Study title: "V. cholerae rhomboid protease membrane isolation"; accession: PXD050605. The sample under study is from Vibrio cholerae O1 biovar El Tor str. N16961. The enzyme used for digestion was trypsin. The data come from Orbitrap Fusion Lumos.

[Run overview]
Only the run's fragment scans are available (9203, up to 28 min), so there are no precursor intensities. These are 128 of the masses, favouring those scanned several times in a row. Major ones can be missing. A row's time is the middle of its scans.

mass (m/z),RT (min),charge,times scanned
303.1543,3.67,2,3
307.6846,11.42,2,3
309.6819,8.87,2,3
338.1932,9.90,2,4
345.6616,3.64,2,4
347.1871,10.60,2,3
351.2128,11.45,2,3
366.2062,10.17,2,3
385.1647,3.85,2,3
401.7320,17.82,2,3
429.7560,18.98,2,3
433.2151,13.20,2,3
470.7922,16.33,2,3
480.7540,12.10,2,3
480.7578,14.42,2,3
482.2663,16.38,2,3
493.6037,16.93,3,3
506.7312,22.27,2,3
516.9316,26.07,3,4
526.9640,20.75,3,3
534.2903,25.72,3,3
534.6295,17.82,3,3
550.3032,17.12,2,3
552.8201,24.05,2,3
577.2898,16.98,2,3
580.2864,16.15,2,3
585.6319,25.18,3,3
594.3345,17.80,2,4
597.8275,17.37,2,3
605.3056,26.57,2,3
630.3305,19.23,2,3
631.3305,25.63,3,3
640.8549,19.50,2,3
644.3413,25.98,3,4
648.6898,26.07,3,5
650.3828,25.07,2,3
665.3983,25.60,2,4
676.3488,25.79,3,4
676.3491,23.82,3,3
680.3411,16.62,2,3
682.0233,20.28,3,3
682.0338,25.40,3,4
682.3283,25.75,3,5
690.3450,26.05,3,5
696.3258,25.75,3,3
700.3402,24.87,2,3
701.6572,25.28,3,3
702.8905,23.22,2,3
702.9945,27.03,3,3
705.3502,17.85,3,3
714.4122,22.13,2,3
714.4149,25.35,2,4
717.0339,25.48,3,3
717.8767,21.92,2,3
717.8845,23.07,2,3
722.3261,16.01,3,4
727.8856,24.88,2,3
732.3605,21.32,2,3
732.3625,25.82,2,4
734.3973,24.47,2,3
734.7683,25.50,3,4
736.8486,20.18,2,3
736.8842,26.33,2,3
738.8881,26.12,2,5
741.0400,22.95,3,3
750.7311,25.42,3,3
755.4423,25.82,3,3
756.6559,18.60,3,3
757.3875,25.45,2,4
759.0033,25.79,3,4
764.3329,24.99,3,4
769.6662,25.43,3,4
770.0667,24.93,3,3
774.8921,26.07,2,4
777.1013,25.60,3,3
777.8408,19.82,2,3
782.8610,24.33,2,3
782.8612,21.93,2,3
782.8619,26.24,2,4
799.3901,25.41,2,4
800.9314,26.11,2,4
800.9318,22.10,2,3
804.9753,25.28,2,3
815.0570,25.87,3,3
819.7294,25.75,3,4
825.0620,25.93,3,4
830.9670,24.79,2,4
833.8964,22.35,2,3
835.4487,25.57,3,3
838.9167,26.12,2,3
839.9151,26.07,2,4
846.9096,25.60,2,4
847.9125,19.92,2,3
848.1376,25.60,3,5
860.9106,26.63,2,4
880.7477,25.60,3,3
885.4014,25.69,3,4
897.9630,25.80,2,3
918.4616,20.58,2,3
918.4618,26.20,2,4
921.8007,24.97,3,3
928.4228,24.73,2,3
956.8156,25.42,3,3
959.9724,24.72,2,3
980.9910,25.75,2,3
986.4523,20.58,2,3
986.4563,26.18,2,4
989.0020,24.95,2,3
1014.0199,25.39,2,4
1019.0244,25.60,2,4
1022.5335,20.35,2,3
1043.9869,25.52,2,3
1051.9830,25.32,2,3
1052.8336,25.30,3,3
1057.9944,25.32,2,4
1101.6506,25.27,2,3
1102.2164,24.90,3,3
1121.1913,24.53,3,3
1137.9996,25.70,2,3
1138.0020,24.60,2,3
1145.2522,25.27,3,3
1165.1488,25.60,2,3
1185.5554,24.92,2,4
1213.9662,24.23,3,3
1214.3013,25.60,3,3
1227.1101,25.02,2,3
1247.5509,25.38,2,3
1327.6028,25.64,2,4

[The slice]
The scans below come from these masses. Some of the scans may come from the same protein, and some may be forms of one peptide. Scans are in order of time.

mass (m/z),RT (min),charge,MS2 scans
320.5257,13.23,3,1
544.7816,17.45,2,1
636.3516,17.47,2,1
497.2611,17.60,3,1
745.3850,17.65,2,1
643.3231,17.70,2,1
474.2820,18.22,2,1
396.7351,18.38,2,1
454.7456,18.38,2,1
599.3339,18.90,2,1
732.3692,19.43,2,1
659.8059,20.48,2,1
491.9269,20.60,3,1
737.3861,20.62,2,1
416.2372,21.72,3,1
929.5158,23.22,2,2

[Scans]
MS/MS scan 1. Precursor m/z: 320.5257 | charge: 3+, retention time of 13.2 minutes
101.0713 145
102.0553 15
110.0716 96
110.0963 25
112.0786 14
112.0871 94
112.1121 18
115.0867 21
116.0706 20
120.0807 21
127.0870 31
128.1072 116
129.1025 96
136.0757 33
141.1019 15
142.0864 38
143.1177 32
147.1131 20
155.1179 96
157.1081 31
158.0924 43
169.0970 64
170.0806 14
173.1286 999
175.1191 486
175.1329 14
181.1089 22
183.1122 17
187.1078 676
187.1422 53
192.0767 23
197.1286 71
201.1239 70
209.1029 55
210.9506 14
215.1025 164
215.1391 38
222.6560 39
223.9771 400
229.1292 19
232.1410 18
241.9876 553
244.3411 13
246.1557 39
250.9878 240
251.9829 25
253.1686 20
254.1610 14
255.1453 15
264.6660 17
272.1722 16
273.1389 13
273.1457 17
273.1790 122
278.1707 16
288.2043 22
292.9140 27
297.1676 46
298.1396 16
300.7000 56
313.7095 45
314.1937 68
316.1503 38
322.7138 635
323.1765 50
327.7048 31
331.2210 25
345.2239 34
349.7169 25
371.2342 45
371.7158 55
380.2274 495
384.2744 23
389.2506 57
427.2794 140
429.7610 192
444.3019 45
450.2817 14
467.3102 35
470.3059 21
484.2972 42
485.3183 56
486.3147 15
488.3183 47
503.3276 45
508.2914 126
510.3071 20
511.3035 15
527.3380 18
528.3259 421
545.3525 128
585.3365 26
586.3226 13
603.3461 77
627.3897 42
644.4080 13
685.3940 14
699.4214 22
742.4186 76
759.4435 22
Interpreted peaks: {"175.1191": "y1+", "331.2210": "y2+", "444.3019": "y3+", "222.6560": "y3++", "545.3525": "y4+", "273.1790": "y4++", "322.7138": "y5++", "759.4435": "y6+", "380.2274": "y6++", "429.7610": "y7++", "201.1239": "b2+", "316.1503": "b3+", "157.1081": "y1-H2O+", "158.0924": "y1-NH3+", "314.1937": "y2-NH3+", "427.2794": "y3-NH3+", "527.3380": "y4-H2O+", "528.3259": "y4-NH3+", "264.6660": "y4-NH3++", "627.3897": "y5-NH3+", "313.7095": "y5-H2O++", "742.4186": "y6-NH3+", "371.7158": "y6-NH3++", "183.1122": "b2-H2O+", "298.1396": "b3-H2O+", "173.1286": "a2+", "187.1078": "VD-CO internal", "187.1422": "TI-CO internal", "197.1286": "TI-H2O internal", "215.1025": "VD internal", "215.1391": "TI internal", "470.3059": "VTIR internal", "112.0871": "Imm-R-NH3"}
Leading candidate: TVDVTIRR
P(correct): 0.99

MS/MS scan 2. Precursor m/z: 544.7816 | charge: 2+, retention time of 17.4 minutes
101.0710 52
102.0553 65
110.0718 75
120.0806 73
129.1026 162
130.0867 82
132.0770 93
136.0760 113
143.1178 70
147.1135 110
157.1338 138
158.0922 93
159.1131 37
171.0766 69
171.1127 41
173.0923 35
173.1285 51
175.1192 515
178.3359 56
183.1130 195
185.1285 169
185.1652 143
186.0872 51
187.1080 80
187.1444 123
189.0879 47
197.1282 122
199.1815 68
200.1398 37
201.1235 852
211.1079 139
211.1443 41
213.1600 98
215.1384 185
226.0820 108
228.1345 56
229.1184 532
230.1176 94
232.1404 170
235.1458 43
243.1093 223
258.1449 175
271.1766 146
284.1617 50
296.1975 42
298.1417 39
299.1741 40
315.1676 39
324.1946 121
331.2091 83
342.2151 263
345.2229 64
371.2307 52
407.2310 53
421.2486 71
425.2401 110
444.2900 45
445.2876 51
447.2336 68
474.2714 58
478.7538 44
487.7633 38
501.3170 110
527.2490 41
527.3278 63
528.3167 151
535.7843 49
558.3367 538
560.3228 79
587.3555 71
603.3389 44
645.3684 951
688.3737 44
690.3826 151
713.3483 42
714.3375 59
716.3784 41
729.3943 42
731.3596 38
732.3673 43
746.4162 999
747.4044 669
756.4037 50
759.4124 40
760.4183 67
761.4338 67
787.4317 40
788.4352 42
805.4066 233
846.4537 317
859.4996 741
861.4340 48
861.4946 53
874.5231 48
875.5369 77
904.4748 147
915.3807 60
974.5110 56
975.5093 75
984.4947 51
Interpreted peaks: {"175.1192": "y1+", "232.1404": "y2+", "345.2229": "y3+", "474.2714": "y4+", "587.3555": "y5+", "846.4537": "y7+", "974.5110": "y8+", "487.7633": "y8++", "243.1093": "b2+", "158.0922": "y1-NH3+", "478.7538": "y8-H2O++", "226.0820": "b2-NH3+", "535.7843": "parent-H2O++", "101.0710": "Imm-Q", "102.0553": "Imm-E"}
Leading candidate: NQVC(cam)LEIGR
P(correct): 0.90
Likely also present: LAVDSEVTVR [z=2] - b2+ 185.1285, y6+ 690.3826, y7+ 805.4066, y8+ 904.4748, y9+ 975.5093

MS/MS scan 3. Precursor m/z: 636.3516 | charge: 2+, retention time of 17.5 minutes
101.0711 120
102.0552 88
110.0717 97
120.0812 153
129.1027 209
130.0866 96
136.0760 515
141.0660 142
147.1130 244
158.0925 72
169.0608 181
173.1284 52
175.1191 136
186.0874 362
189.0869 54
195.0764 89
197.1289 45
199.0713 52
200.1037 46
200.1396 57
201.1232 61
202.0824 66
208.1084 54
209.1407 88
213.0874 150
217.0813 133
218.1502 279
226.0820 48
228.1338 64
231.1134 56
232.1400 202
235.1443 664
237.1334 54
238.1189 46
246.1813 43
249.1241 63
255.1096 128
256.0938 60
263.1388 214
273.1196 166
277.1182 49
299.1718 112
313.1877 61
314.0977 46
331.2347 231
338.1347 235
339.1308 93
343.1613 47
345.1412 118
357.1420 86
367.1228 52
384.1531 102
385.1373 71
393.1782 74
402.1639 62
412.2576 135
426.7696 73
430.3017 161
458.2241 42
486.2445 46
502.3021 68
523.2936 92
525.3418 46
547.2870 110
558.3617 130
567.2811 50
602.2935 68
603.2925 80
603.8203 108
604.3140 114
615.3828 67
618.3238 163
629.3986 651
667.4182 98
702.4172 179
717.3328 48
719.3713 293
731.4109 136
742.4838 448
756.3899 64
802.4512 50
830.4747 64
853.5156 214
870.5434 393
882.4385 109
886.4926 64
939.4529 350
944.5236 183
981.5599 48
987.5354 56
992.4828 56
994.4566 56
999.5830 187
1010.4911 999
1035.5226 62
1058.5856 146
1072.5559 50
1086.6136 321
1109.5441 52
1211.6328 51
Interpreted peaks: {"147.1130": "y1+", "218.1502": "y2+", "331.2347": "y3+", "430.3017": "y4+", "558.3617": "y5+", "629.3986": "y6+", "742.4838": "y7+", "870.5434": "y8+", "999.5830": "y9+", "1086.6136": "y10+", "186.0874": "b2+", "273.1196": "b3+", "402.1639": "b4+", "129.1027": "y1-H2O+", "130.0866": "y1-NH3+", "200.1396": "y2-H2O+", "201.1232": "y2-NH3+", "853.5156": "y8-NH3+", "169.0608": "b2-NH3+", "255.1096": "b3-H2O+", "256.0938": "b3-NH3+", "384.1531": "b4-H2O+", "385.1373": "b4-NH3+", "158.0925": "a2+", "299.1718": "AQV internal", "313.1877": "QIA internal", "345.1412": "SEQ internal", "412.2576": "IAQV internal", "458.2241": "SEQI internal", "101.0711": "Imm-Q", "102.0552": "Imm-E"}
Leading candidate: ANSEQIAQVIAK
P(correct): 0.99
Likely also present: YVAGYTASLDGR [z=2] - y1+ 175.1191, y2+ 232.1400, b2+ 263.1388, y5+ 547.2870, y6+ 618.3238, y7+ 719.3713, y8+ 882.4385, y9+ 939.4529, y10+ 1010.4911

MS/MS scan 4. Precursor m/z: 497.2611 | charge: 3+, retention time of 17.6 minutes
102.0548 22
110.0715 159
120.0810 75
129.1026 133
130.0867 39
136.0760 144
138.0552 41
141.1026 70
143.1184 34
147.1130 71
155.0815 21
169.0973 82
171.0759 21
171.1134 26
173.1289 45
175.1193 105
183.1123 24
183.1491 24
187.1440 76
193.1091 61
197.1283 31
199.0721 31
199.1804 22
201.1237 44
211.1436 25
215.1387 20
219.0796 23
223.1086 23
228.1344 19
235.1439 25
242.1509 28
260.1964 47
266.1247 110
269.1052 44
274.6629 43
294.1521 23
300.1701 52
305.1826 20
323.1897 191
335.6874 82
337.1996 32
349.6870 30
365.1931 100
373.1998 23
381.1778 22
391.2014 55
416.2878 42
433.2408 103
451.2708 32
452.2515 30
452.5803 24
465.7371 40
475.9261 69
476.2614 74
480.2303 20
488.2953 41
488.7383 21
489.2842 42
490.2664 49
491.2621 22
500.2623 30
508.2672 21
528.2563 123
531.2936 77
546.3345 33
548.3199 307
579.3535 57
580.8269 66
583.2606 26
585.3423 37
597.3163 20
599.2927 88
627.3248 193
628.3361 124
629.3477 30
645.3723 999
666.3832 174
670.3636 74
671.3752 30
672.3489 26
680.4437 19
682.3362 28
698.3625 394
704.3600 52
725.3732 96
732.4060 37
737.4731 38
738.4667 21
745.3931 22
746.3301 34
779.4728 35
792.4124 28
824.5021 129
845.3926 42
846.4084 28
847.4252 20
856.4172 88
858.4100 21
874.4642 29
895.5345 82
Interpreted peaks: {"175.1193": "y1+", "451.2708": "y3+", "548.3199": "y4+", "274.6629": "y4++", "645.3723": "y5+", "323.1897": "y5++", "792.4124": "y6+", "266.1247": "b3+", "365.1931": "b4+", "528.2563": "b5+", "627.3248": "b6+", "698.3625": "b7+", "349.6870": "b7++", "845.3926": "b8+", "531.2936": "y4-NH3+", "337.1996": "a4+", "500.2623": "a5+", "670.3636": "a7+", "475.9261": "parent-CH4SO+++", "143.1184": "VA-CO internal", "171.1134": "VA internal", "183.1491": "PL-CO internal", "211.1436": "PL internal", "219.0796": "AM(ox) internal", "110.0715": "Imm-H", "136.0760": "Imm-Y", "476.2614": "parent-CH4SO+++ M+1"}
Leading candidate: AGHVYVAM(ox)PPLYR
P(correct): 0.99

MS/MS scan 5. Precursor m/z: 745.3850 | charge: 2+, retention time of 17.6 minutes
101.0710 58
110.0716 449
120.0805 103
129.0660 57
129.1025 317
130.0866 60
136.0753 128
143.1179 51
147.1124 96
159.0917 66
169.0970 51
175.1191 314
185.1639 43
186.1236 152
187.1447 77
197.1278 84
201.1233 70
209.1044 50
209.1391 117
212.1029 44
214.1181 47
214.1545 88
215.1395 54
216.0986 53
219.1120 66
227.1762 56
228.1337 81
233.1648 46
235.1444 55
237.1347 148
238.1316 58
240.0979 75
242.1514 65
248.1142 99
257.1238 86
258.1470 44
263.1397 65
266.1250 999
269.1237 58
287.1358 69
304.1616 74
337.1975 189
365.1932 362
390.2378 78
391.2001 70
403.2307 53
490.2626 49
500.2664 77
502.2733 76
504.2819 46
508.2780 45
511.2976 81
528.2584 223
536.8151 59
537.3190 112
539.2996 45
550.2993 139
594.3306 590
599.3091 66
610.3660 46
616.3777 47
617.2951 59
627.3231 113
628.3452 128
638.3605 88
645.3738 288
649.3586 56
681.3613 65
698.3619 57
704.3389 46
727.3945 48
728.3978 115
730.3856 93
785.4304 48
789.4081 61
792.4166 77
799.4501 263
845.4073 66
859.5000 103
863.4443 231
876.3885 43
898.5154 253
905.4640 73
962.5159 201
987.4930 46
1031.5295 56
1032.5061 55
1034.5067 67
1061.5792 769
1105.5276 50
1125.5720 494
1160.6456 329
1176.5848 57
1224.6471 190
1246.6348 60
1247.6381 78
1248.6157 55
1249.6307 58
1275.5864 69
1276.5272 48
The same neutral mass as scan 4, in a different charge state and at about the same time. Recurring here: scan 4's b4+, b5+, b6+, b7+, b8+, y1+, y5+ and y6+.
Interpreted peaks: {"175.1191": "y1+", "645.3738": "y5+", "792.4166": "y6+", "863.4443": "y7+", "962.5159": "y8+", "1125.5720": "y9+", "1224.6471": "y10+", "681.3613": "y11++", "129.0660": "b2+", "266.1250": "b3+", "365.1932": "b4+", "528.2584": "b5+", "627.3231": "b6+", "698.3619": "b7+", "845.4073": "b8+", "628.3452": "y5-NH3+", "799.4501": "y7-CH4SO+", "898.5154": "y8-CH4SO+", "1061.5792": "y9-CH4SO+", "1160.6456": "y10-CH4SO+", "649.3586": "y11-CH4SO++", "248.1142": "b3-H2O+", "101.0710": "a2+", "238.1316": "a3+", "337.1975": "a4+", "110.0716": "Imm-H", "136.0753": "Imm-Y"}
Leading candidate: AGHVYVAM(ox)PPLYR
P(correct): 0.99

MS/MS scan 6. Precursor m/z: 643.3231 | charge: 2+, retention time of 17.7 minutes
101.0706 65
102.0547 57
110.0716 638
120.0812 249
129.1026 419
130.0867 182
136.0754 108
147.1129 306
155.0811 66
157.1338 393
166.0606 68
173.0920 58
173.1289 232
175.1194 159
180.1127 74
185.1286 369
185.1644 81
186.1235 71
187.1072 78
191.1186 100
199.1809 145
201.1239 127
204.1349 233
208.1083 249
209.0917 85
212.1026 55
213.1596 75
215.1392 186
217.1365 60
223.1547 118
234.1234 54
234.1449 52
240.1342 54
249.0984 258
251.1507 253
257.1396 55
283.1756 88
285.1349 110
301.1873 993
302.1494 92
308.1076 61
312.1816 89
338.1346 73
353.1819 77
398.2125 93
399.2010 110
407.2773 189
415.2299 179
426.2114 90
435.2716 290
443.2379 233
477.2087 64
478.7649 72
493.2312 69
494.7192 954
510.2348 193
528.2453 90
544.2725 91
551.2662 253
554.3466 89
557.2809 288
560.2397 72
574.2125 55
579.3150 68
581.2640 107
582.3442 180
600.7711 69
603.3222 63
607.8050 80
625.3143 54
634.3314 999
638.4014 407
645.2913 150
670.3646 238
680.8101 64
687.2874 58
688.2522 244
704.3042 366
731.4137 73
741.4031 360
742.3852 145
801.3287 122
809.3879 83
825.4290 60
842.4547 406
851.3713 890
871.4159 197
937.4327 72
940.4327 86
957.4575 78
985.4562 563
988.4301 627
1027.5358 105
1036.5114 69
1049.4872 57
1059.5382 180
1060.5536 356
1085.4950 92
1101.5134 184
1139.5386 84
Interpreted peaks: {"147.1129": "y1+", "204.1349": "y2+", "301.1873": "y3+", "415.2299": "y4+", "544.2725": "y5+", "704.3042": "y6+", "851.3713": "y7+", "988.4301": "y8+", "494.7192": "y8++", "1101.5134": "y9+", "551.2662": "y9++", "607.8050": "y10++", "185.1286": "b2+", "435.2716": "b4+", "582.3442": "b5+", "871.4159": "b7+", "985.4562": "b8+", "493.2312": "b8++", "1139.5386": "b10+", "129.1026": "y1-H2O+", "130.0867": "y1-NH3+", "186.1235": "y2-H2O+", "187.1072": "y2-NH3+", "283.1756": "y3-H2O+", "157.1338": "a2+", "407.2773": "a4+", "554.3466": "a5+", "957.4575": "a8+", "155.0811": "PG internal", "212.1026": "NP internal", "223.1547": "LH-CO internal", "251.1507": "LH internal", "257.1396": "HF-CO internal", "285.1349": "HF internal", "308.1076": "FC(cam) internal", "574.2125": "HFC(cam)E internal", "102.0547": "Imm-E", "110.0716": "Imm-H", "120.0812": "Imm-F"}
Leading candidate: ALLHFC(cam)ENPGK
P(correct): 0.99
Likely also present: QPAFTAINPNGR [z=2] - y1+ 175.1194, y4+ 443.2379, y5+ 557.2809, y6+ 670.3646, y7+ 741.4031, y10+ 1060.5536

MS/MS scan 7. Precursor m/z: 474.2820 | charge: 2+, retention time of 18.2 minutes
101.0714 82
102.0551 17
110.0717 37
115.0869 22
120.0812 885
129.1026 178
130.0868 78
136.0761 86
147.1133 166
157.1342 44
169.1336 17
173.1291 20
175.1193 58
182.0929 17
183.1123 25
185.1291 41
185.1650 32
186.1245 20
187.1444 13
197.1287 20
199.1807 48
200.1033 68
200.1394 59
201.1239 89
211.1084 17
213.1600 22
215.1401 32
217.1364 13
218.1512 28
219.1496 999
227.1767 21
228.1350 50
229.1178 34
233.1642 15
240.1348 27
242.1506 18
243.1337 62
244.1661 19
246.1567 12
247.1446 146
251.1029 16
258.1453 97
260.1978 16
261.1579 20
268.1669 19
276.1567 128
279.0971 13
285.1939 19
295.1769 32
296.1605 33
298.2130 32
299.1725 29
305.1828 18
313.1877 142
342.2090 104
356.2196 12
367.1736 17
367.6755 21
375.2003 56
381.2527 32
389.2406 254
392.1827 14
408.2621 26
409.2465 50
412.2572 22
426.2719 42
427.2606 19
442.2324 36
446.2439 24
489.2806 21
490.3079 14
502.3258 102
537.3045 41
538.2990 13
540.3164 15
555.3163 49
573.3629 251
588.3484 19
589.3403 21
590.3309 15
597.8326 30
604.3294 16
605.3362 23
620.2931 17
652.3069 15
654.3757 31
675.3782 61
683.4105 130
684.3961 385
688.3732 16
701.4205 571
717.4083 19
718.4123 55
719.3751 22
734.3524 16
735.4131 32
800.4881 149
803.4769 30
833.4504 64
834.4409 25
Interpreted peaks: {"147.1133": "y1+", "276.1567": "y2+", "389.2406": "y3+", "502.3258": "y4+", "573.3629": "y5+", "701.4205": "y6+", "800.4881": "y7+", "247.1446": "b2+", "375.2003": "b3+", "446.2439": "b4+", "129.1026": "y1-H2O+", "130.0868": "y1-NH3+", "258.1453": "y2-H2O+", "683.4105": "y6-H2O+", "684.3961": "y6-NH3+", "342.2090": "y6-H2O++", "219.1496": "a2+", "157.1342": "AI-CO internal", "185.1291": "AI internal", "199.1807": "IL-CO internal", "200.1033": "QA internal", "200.1394": "VQ-CO internal", "215.1401": "LE-CO internal", "227.1767": "IL internal", "228.1350": "VQ internal", "243.1337": "LE internal", "298.2130": "AIL internal", "299.1725": "VQA internal", "313.1877": "QAI internal", "356.2196": "ILE internal", "412.2572": "VQAI internal", "426.2719": "QAIL internal", "101.0714": "Imm-Q", "102.0551": "Imm-E", "120.0812": "Imm-F"}
Leading candidate: FVQAILEK
P(correct): 0.99

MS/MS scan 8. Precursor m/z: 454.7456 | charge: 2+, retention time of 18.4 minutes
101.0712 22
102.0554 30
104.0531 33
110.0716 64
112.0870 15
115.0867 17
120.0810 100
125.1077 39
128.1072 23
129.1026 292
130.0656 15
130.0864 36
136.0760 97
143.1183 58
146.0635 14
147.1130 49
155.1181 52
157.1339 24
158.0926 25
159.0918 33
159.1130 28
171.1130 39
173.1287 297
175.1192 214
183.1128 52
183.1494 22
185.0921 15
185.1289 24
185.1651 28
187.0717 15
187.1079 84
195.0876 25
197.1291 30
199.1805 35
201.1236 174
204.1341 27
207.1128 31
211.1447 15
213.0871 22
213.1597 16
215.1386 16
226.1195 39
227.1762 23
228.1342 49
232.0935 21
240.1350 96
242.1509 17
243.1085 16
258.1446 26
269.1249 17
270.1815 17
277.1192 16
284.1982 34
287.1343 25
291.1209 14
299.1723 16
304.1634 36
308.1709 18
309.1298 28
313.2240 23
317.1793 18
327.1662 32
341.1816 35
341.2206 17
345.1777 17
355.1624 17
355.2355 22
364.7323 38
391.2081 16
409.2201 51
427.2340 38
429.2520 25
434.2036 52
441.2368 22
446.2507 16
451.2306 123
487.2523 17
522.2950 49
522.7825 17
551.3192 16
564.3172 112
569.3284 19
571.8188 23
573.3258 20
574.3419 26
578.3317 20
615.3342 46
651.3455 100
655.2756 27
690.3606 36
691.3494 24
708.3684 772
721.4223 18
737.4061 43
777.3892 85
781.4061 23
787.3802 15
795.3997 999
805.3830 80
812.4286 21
Interpreted peaks: {"175.1192": "y1+", "304.1634": "y2+", "451.2306": "y3+", "564.3172": "y4+", "651.3455": "y5+", "708.3684": "y6+", "795.3997": "y7+", "201.1236": "b2+", "258.1446": "b3+", "345.1777": "b4+", "158.0926": "y1-NH3+", "287.1343": "y2-NH3+", "434.2036": "y3-NH3+", "690.3606": "y6-H2O+", "777.3892": "y7-H2O+", "183.1128": "b2-H2O+", "240.1350": "b3-H2O+", "327.1662": "b4-H2O+", "173.1287": "a2+", "232.0935": "SGS internal", "277.1192": "FE internal", "102.0554": "Imm-E", "112.0870": "Imm-R-NH3", "120.0810": "Imm-F"}
Leading candidate: LSGSLFER
P(correct): 0.99

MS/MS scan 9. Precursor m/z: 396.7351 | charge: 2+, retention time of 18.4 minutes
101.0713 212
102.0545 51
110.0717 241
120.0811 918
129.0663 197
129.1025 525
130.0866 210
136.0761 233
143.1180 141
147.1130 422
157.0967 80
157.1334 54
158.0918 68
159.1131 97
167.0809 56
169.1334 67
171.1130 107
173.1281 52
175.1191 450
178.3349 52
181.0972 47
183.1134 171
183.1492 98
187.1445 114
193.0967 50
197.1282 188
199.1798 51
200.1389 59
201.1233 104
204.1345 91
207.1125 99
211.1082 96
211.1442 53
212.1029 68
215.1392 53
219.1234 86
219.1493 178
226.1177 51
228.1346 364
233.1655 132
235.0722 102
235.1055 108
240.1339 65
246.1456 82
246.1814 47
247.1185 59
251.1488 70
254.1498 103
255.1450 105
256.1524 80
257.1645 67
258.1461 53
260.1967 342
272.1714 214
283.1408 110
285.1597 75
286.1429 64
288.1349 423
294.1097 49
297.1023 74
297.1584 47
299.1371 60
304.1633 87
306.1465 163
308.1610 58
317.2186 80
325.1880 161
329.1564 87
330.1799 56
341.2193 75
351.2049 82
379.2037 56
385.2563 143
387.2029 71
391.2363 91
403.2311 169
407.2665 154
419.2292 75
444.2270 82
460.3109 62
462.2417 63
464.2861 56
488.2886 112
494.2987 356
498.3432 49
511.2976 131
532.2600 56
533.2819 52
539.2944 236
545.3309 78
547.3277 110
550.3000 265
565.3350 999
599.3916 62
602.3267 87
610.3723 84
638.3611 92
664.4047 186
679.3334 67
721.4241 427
Interpreted peaks: {"147.1130": "y1+", "260.1967": "y2+", "407.2665": "y3+", "494.2987": "y4+", "565.3350": "y5+", "664.4047": "y6+", "721.4241": "y7+", "129.0663": "b2+", "228.1346": "b3+", "129.1025": "y1-H2O+", "130.0866": "y1-NH3+", "547.3277": "y5-H2O+", "101.0713": "a2+", "200.1389": "a3+", "240.1339": "VAS-H2O internal", "258.1461": "VAS internal", "288.1349": "ASF-H2O internal", "306.1465": "ASF internal", "419.2292": "ASFI internal", "120.0811": "Imm-F"}
Leading candidate: AGVASFIK
P(correct): 0.99
Likely also present: DGRPIVFVER [z=3] - y1+ 175.1191, y2+ 304.1633, b3+ 329.1564, y3+ 403.2311, b5+ 539.2944, y4+ 550.3000, b6+ 638.3611

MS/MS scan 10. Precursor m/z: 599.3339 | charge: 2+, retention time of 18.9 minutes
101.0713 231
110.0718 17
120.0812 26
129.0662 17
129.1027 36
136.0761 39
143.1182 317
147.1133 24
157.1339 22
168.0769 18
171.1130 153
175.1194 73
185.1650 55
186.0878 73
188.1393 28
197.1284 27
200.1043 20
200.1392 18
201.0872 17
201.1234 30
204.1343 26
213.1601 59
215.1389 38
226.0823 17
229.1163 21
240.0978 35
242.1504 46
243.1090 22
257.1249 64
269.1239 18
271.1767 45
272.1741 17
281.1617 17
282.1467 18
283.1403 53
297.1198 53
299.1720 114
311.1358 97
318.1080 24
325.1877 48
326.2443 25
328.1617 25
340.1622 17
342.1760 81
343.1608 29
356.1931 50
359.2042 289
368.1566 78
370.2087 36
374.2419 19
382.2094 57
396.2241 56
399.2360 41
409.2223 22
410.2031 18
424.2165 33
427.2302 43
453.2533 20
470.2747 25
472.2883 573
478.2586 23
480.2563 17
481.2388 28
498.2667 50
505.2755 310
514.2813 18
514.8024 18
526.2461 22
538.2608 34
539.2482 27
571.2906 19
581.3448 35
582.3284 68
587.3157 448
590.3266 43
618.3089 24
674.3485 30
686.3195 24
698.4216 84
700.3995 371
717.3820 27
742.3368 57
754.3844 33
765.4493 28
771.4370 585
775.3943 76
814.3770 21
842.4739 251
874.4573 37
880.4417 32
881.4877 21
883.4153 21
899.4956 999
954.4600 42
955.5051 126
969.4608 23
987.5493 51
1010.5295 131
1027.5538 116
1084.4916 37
Interpreted peaks: {"175.1194": "y1+", "359.2042": "y3+", "472.2883": "y4+", "587.3157": "y5+", "700.3995": "y6+", "771.4370": "y7+", "842.4739": "y8+", "899.4956": "y9+", "1027.5538": "y10+", "514.2813": "y10++", "171.1130": "b2+", "299.1720": "b3+", "356.1931": "b4+", "427.2302": "b5+", "498.2667": "b6+", "342.1760": "y3-NH3+", "881.4877": "y9-H2O+", "1010.5295": "y10-NH3+", "505.2755": "y10-H2O++", "281.1617": "b3-H2O+", "282.1467": "b3-NH3+", "409.2223": "b5-H2O+", "410.2031": "b5-NH3+", "480.2563": "b6-H2O+", "481.2388": "b6-NH3+", "143.1182": "a2+", "271.1767": "a3+", "399.2360": "a5+", "470.2747": "a6+", "590.3266": "parent-H2O++", "129.0662": "GA internal", "186.0878": "QG internal", "200.1043": "GAA internal", "201.1234": "ID-CO internal", "229.1163": "ID internal", "242.1504": "LQ internal", "257.1249": "QGA internal", "328.1617": "QGAA internal", "370.2087": "LQGA internal", "101.0713": "Imm-Q"}
Leading candidate: GLQGAAIDLPSR
P(correct): 0.99

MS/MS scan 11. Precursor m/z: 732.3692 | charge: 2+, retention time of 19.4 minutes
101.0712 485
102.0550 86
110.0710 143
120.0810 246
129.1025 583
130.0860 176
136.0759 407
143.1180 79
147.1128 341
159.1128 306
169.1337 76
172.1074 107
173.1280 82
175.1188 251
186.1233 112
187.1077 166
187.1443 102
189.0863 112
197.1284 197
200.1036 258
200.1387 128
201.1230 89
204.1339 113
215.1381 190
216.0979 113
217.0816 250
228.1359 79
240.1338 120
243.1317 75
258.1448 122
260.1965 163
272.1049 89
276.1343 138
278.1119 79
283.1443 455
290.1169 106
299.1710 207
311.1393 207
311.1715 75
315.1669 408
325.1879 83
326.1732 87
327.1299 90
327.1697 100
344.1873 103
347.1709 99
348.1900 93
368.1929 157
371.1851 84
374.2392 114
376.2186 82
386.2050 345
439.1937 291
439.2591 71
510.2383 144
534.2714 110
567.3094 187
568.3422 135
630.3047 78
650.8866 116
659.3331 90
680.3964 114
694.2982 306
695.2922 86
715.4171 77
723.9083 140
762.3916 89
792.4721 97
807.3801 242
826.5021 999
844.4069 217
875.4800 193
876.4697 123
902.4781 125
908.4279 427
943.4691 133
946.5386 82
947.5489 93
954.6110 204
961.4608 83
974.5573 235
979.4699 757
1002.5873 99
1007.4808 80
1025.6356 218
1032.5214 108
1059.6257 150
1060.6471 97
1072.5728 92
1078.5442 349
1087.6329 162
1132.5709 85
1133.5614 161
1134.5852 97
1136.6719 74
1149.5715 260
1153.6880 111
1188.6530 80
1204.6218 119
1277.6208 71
Interpreted peaks: {"147.1128": "y1+", "260.1965": "y2+", "374.2392": "y3+", "534.2714": "y4+", "694.2982": "y5+", "807.3801": "y6+", "908.4279": "y7+", "979.4699": "y8+", "1078.5442": "y9+", "1149.5715": "y10+", "1277.6208": "y11+", "187.1077": "b2+", "315.1669": "b3+", "386.2050": "b4+", "129.1025": "y1-H2O+", "130.0860": "y1-NH3+", "961.4608": "y8-H2O+", "630.3047": "y11-H2O++", "368.1929": "b4-H2O+", "159.1128": "a2+", "299.1710": "VQA internal", "101.0712": "Imm-Q"}
Leading candidate: SVQAVATLC(cam)C(cam)NLK
P(correct): 0.99
Likely also present: YFQAKPVIEQIK [z=2] - b2+ 311.1393, b3+ 439.1937, b4+ 510.2383, y7+ 826.5021, y9+ 1025.6356, y10+ 1153.6880

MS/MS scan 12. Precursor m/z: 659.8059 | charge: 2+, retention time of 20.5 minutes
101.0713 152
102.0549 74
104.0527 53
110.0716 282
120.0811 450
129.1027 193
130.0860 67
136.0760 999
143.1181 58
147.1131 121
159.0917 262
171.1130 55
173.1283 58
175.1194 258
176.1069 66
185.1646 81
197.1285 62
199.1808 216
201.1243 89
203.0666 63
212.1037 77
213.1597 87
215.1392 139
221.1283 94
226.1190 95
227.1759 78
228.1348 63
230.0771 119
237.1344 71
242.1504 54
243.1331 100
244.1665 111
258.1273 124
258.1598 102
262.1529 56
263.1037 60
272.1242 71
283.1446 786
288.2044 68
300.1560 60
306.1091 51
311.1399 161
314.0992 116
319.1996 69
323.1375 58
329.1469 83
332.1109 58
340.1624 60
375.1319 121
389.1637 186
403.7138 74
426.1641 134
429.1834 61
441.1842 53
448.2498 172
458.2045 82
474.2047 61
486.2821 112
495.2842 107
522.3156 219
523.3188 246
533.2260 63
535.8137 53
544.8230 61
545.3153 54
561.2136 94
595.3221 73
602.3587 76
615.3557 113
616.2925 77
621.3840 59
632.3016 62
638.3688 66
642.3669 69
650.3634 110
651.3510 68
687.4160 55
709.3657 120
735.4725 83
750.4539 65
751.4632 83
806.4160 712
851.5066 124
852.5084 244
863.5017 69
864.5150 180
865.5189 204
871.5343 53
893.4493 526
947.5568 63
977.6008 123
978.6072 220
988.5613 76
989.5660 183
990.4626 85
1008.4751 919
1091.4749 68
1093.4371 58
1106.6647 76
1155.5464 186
Interpreted peaks: {"175.1194": "y1+", "262.1529": "y2+", "448.2498": "y4+", "595.3221": "y5+", "709.3657": "y6+", "806.4160": "y7+", "403.7138": "y7++", "893.4493": "y8+", "1008.4751": "y9+", "1155.5464": "y10+", "311.1399": "b2+", "426.1641": "b3+", "990.4626": "y9-H2O+", "283.1446": "a2+", "203.0666": "DS internal", "212.1037": "PN internal", "263.1037": "FD internal", "632.3016": "PNFSVS internal", "120.0811": "Imm-F", "136.0760": "Imm-Y"}
Leading candidate: YFDSPNFSVSR
P(correct): 0.99
Likely also present: NDVHTLTFTLR [z=2] - b2+ 230.0771, y2+ 288.2044, b3+ 329.1469, y6+ 750.4539, y7+ 851.5066, y8+ 988.5613

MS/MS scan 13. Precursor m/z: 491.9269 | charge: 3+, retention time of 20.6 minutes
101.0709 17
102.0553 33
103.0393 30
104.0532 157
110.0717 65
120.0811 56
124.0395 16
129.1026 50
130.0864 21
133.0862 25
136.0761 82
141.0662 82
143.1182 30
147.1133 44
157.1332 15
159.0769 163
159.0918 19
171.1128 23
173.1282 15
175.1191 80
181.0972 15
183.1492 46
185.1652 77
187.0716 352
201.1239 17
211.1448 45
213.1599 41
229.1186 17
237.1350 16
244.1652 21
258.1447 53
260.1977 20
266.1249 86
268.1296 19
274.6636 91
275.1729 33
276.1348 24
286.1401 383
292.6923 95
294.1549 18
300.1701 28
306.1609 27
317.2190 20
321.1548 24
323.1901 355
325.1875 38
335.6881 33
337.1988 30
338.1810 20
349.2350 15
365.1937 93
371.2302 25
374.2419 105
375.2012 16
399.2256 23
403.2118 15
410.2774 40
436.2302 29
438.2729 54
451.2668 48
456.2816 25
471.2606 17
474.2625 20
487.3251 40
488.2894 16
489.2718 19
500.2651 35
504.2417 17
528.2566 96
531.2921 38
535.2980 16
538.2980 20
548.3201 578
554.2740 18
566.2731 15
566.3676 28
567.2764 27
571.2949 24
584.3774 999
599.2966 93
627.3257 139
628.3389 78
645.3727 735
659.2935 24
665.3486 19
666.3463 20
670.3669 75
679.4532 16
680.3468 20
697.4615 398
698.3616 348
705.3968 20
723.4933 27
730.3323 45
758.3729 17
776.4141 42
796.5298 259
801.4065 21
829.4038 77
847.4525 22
Against scan 5, this peptide measures about 16.00 Da lighter. The peaks in common include that scan's b3+, b4+, b5+, b6+, b7+, y1+ and y5+. Moved by the same mass: scan 5's b8+ to 829.4038, y6+ to 776.4141, y7+ to 847.4525.
Interpreted peaks: {"175.1191": "y1+", "338.1810": "y2+", "451.2668": "y3+", "548.3201": "y4+", "274.6636": "y4++", "645.3727": "y5+", "323.1901": "y5++", "776.4141": "y6+", "847.4525": "y7+", "266.1249": "b3+", "365.1937": "b4+", "528.2566": "b5+", "627.3257": "b6+", "698.3616": "b7+", "829.4038": "b8+", "321.1548": "y2-NH3+", "531.2921": "y4-NH3+", "680.3468": "b7-H2O+", "101.0709": "a2+", "337.1988": "a4+", "500.2651": "a5+", "670.3669": "a7+", "801.4065": "a8+", "143.1182": "VA-CO internal", "171.1128": "VA internal", "183.1492": "PL-CO internal", "211.1448": "PL internal", "237.1350": "HV internal", "294.1549": "GHV internal", "471.2606": "PPLY internal", "104.0532": "Imm-M", "110.0717": "Imm-H", "136.0761": "Imm-Y"}
Leading candidate: AGHVYVAMPPLYR
P(correct): 0.99
Likely also present: GEVLPIGGLK [z=2] - y1+ 147.1133, b2+ 187.0716, y2+ 260.1977, b3+ 286.1401, y3+ 317.2190, y4+ 374.2419, b4+ 399.2256, y5+ 487.3251, y6+ 584.3774, y7+ 697.4615, y8+ 796.5298

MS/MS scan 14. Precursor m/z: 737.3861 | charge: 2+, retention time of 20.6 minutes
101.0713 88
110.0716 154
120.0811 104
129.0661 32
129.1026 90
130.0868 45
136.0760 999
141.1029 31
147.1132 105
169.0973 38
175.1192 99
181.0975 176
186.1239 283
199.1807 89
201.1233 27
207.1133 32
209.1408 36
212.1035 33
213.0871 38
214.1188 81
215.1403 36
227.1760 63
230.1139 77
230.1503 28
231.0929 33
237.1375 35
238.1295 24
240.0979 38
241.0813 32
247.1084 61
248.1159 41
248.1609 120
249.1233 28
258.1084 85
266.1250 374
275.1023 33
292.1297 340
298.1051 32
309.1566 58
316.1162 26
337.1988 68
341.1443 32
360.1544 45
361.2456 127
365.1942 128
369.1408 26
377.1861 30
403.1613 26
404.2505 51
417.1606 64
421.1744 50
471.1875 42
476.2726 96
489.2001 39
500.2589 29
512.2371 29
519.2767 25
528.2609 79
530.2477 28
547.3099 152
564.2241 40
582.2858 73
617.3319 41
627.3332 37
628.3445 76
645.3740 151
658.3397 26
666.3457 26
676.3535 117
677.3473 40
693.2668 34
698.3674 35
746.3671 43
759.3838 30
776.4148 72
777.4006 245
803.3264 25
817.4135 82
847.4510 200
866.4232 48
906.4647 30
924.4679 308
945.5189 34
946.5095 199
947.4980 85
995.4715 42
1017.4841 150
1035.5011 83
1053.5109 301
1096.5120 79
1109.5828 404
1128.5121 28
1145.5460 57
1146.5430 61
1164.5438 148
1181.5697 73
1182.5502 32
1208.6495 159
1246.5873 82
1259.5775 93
The same neutral mass as scan 13, at another charge and at about the same time. Shared peaks include that scan's b3+, b4+, b5+, b7+, y1+, y5+, y6+ and y7+.
Interpreted peaks: {"175.1192": "y1+", "645.3740": "y5+", "776.4148": "y6+", "847.4510": "y7+", "1109.5828": "y9+", "1208.6495": "y10+", "129.0661": "b2+", "266.1250": "b3+", "365.1942": "b4+", "528.2609": "b5+", "698.3674": "b7+", "628.3445": "y5-NH3+", "759.3838": "y6-NH3+", "248.1159": "b3-H2O+", "101.0713": "a2+", "238.1295": "a3+", "337.1988": "a4+", "500.2589": "a5+", "110.0716": "Imm-H", "136.0760": "Imm-Y"}
Leading candidate: AGHVYVAMPPLYR
P(correct): 0.99
Likely also present: NVYTEEAFDTGVK [z=2] - y1+ 147.1132, b2+ 214.1188, y4+ 404.2505, y5+ 519.2767, y6+ 666.3457, y8+ 866.4232, y9+ 995.4715, y10+ 1096.5120, y11+ 1259.5775

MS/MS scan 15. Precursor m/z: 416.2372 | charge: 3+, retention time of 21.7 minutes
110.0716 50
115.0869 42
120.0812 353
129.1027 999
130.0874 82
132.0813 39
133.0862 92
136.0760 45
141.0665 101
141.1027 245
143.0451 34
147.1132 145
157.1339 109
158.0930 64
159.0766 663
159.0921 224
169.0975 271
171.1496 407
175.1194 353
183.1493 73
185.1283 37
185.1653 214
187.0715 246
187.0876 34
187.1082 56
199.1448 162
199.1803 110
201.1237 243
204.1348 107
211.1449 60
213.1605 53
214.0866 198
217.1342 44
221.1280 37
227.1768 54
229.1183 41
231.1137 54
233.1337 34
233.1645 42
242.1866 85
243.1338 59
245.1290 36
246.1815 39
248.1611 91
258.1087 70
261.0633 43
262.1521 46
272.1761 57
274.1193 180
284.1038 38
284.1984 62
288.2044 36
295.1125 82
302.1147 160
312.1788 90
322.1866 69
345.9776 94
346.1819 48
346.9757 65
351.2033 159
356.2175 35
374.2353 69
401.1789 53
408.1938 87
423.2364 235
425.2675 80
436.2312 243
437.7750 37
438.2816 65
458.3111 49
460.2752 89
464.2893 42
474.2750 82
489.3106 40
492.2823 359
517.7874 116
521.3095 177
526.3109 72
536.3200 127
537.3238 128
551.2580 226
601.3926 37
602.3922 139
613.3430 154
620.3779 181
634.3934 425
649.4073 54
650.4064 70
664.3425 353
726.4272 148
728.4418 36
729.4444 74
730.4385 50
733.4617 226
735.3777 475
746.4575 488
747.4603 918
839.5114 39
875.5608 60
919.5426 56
Interpreted peaks: {"175.1194": "y1+", "312.1788": "y2+", "425.2675": "y3+", "526.3109": "y4+", "613.3430": "y5+", "726.4272": "y6+", "839.5114": "y7+", "295.1125": "b2+", "408.1938": "b3+", "158.0930": "y1-NH3+", "231.1137": "b2-CH4SO+", "110.0716": "Imm-H", "120.0812": "Imm-F"}
Leading candidate: FM(ox)LILSTLHR
P(correct): 0.90

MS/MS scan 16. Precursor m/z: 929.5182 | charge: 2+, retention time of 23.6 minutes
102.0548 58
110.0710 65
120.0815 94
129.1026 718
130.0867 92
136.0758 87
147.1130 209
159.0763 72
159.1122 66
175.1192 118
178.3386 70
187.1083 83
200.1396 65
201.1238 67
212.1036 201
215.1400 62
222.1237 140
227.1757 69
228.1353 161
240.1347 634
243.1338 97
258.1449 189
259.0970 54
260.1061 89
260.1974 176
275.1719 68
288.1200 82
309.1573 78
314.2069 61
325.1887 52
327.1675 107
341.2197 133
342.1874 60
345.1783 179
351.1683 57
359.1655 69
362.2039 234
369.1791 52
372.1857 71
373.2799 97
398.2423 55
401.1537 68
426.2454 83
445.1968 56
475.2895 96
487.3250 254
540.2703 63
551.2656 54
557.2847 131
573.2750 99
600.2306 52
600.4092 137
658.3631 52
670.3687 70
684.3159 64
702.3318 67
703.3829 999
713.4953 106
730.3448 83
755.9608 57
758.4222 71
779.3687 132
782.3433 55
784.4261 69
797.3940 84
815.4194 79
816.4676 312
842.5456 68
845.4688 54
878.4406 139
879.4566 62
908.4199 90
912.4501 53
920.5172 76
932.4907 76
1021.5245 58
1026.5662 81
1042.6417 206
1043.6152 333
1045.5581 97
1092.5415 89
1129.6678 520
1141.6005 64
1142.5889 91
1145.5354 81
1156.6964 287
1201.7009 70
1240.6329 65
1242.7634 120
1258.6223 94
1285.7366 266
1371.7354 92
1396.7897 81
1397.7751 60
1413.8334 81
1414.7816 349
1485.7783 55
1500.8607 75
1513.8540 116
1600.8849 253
Interpreted peaks: {"147.1130": "y1+", "260.1974": "y2+", "373.2799": "y3+", "487.3250": "y4+", "600.4092": "y5+", "713.4953": "y6+", "842.5456": "y7+", "1043.6152": "y9+", "1156.6964": "y10+", "1285.7366": "y11+", "1414.7816": "y12+", "1513.8540": "y13+", "1600.8849": "y14+", "258.1449": "b2+", "345.1783": "b3+", "702.3318": "b6+", "815.4194": "b7+", "1145.5354": "b10+", "573.2750": "b10++", "1258.6223": "b11+", "129.1026": "y1-H2O+", "130.0867": "y1-NH3+", "240.1347": "b2-H2O+", "327.1675": "b3-H2O+", "684.3159": "b6-H2O+", "102.0548": "a1+", "920.5172": "parent-H2O++", "341.2197": "LLN internal", "445.1968": "SVEE internal"}
Leading candidate: EKSVEELNSELLNLLK
P(correct): 0.90

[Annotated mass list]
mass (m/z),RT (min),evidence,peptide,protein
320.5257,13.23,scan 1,TVDVTIRR,Aerobic respiration control protein ArcA (Q9KPJ9)
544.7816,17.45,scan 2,NQVC(cam)LEIGR,VC_A0681
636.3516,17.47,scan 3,ANSEQIAQVIAK,astD
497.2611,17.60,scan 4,AGHVYVAM(ox)PPLYR,parE
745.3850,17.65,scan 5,AGHVYVAM(ox)PPLYR,parE
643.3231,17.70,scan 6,ALLHFC(cam)ENPGK,Aerobic respiration control protein ArcA (Q9KPJ9)
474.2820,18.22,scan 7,FVQAILEK,nanK
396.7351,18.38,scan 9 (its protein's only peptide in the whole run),AGVASFIK,Antitoxin (Q9KMD9) (rests on one peptide)
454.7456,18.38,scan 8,LSGSLFER,VC_A0681
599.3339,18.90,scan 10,GLQGAAIDLPSR,VC_A0681
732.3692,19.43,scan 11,SVQAVATLC(cam)C(cam)NLK,nanK
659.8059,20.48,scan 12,YFDSPNFSVSR,parE
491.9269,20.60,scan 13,AGHVYVAMPPLYR,parE
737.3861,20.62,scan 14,AGHVYVAMPPLYR,parE
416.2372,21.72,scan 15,FM(ox)LILSTLHR,seqA
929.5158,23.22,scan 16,EKSVEELNSELLNLLK,rpmC

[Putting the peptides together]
- Scans 1 and 6: 2 peptides of Aerobic respiration control protein ArcA (VC_2368, Q9KPJ9). These scans cover residues 168-178 and 200-207 of its 238 residues.
- Scans 2, 8 and 10: 3 peptides of 3'3'-cGAMP-specific phosphodiesterase 1 (VC_A0681, Q9KLR1). These scans cover residues 173-189 and 353-364 of its 431 residues.
- Scans 4, 5, 12, 13 and 14: 2 peptides of DNA topoisomerase 4 subunit B (parE, Q9KPD9). These scans cover residues 173-183 and 516-528 of its 626 residues.
- Scans 7 and 11: 2 peptides of N-acetylmannosamine kinase (nanK, Q9KR61). These scans cover residues 40-47 and 216-228 of its 287 residues.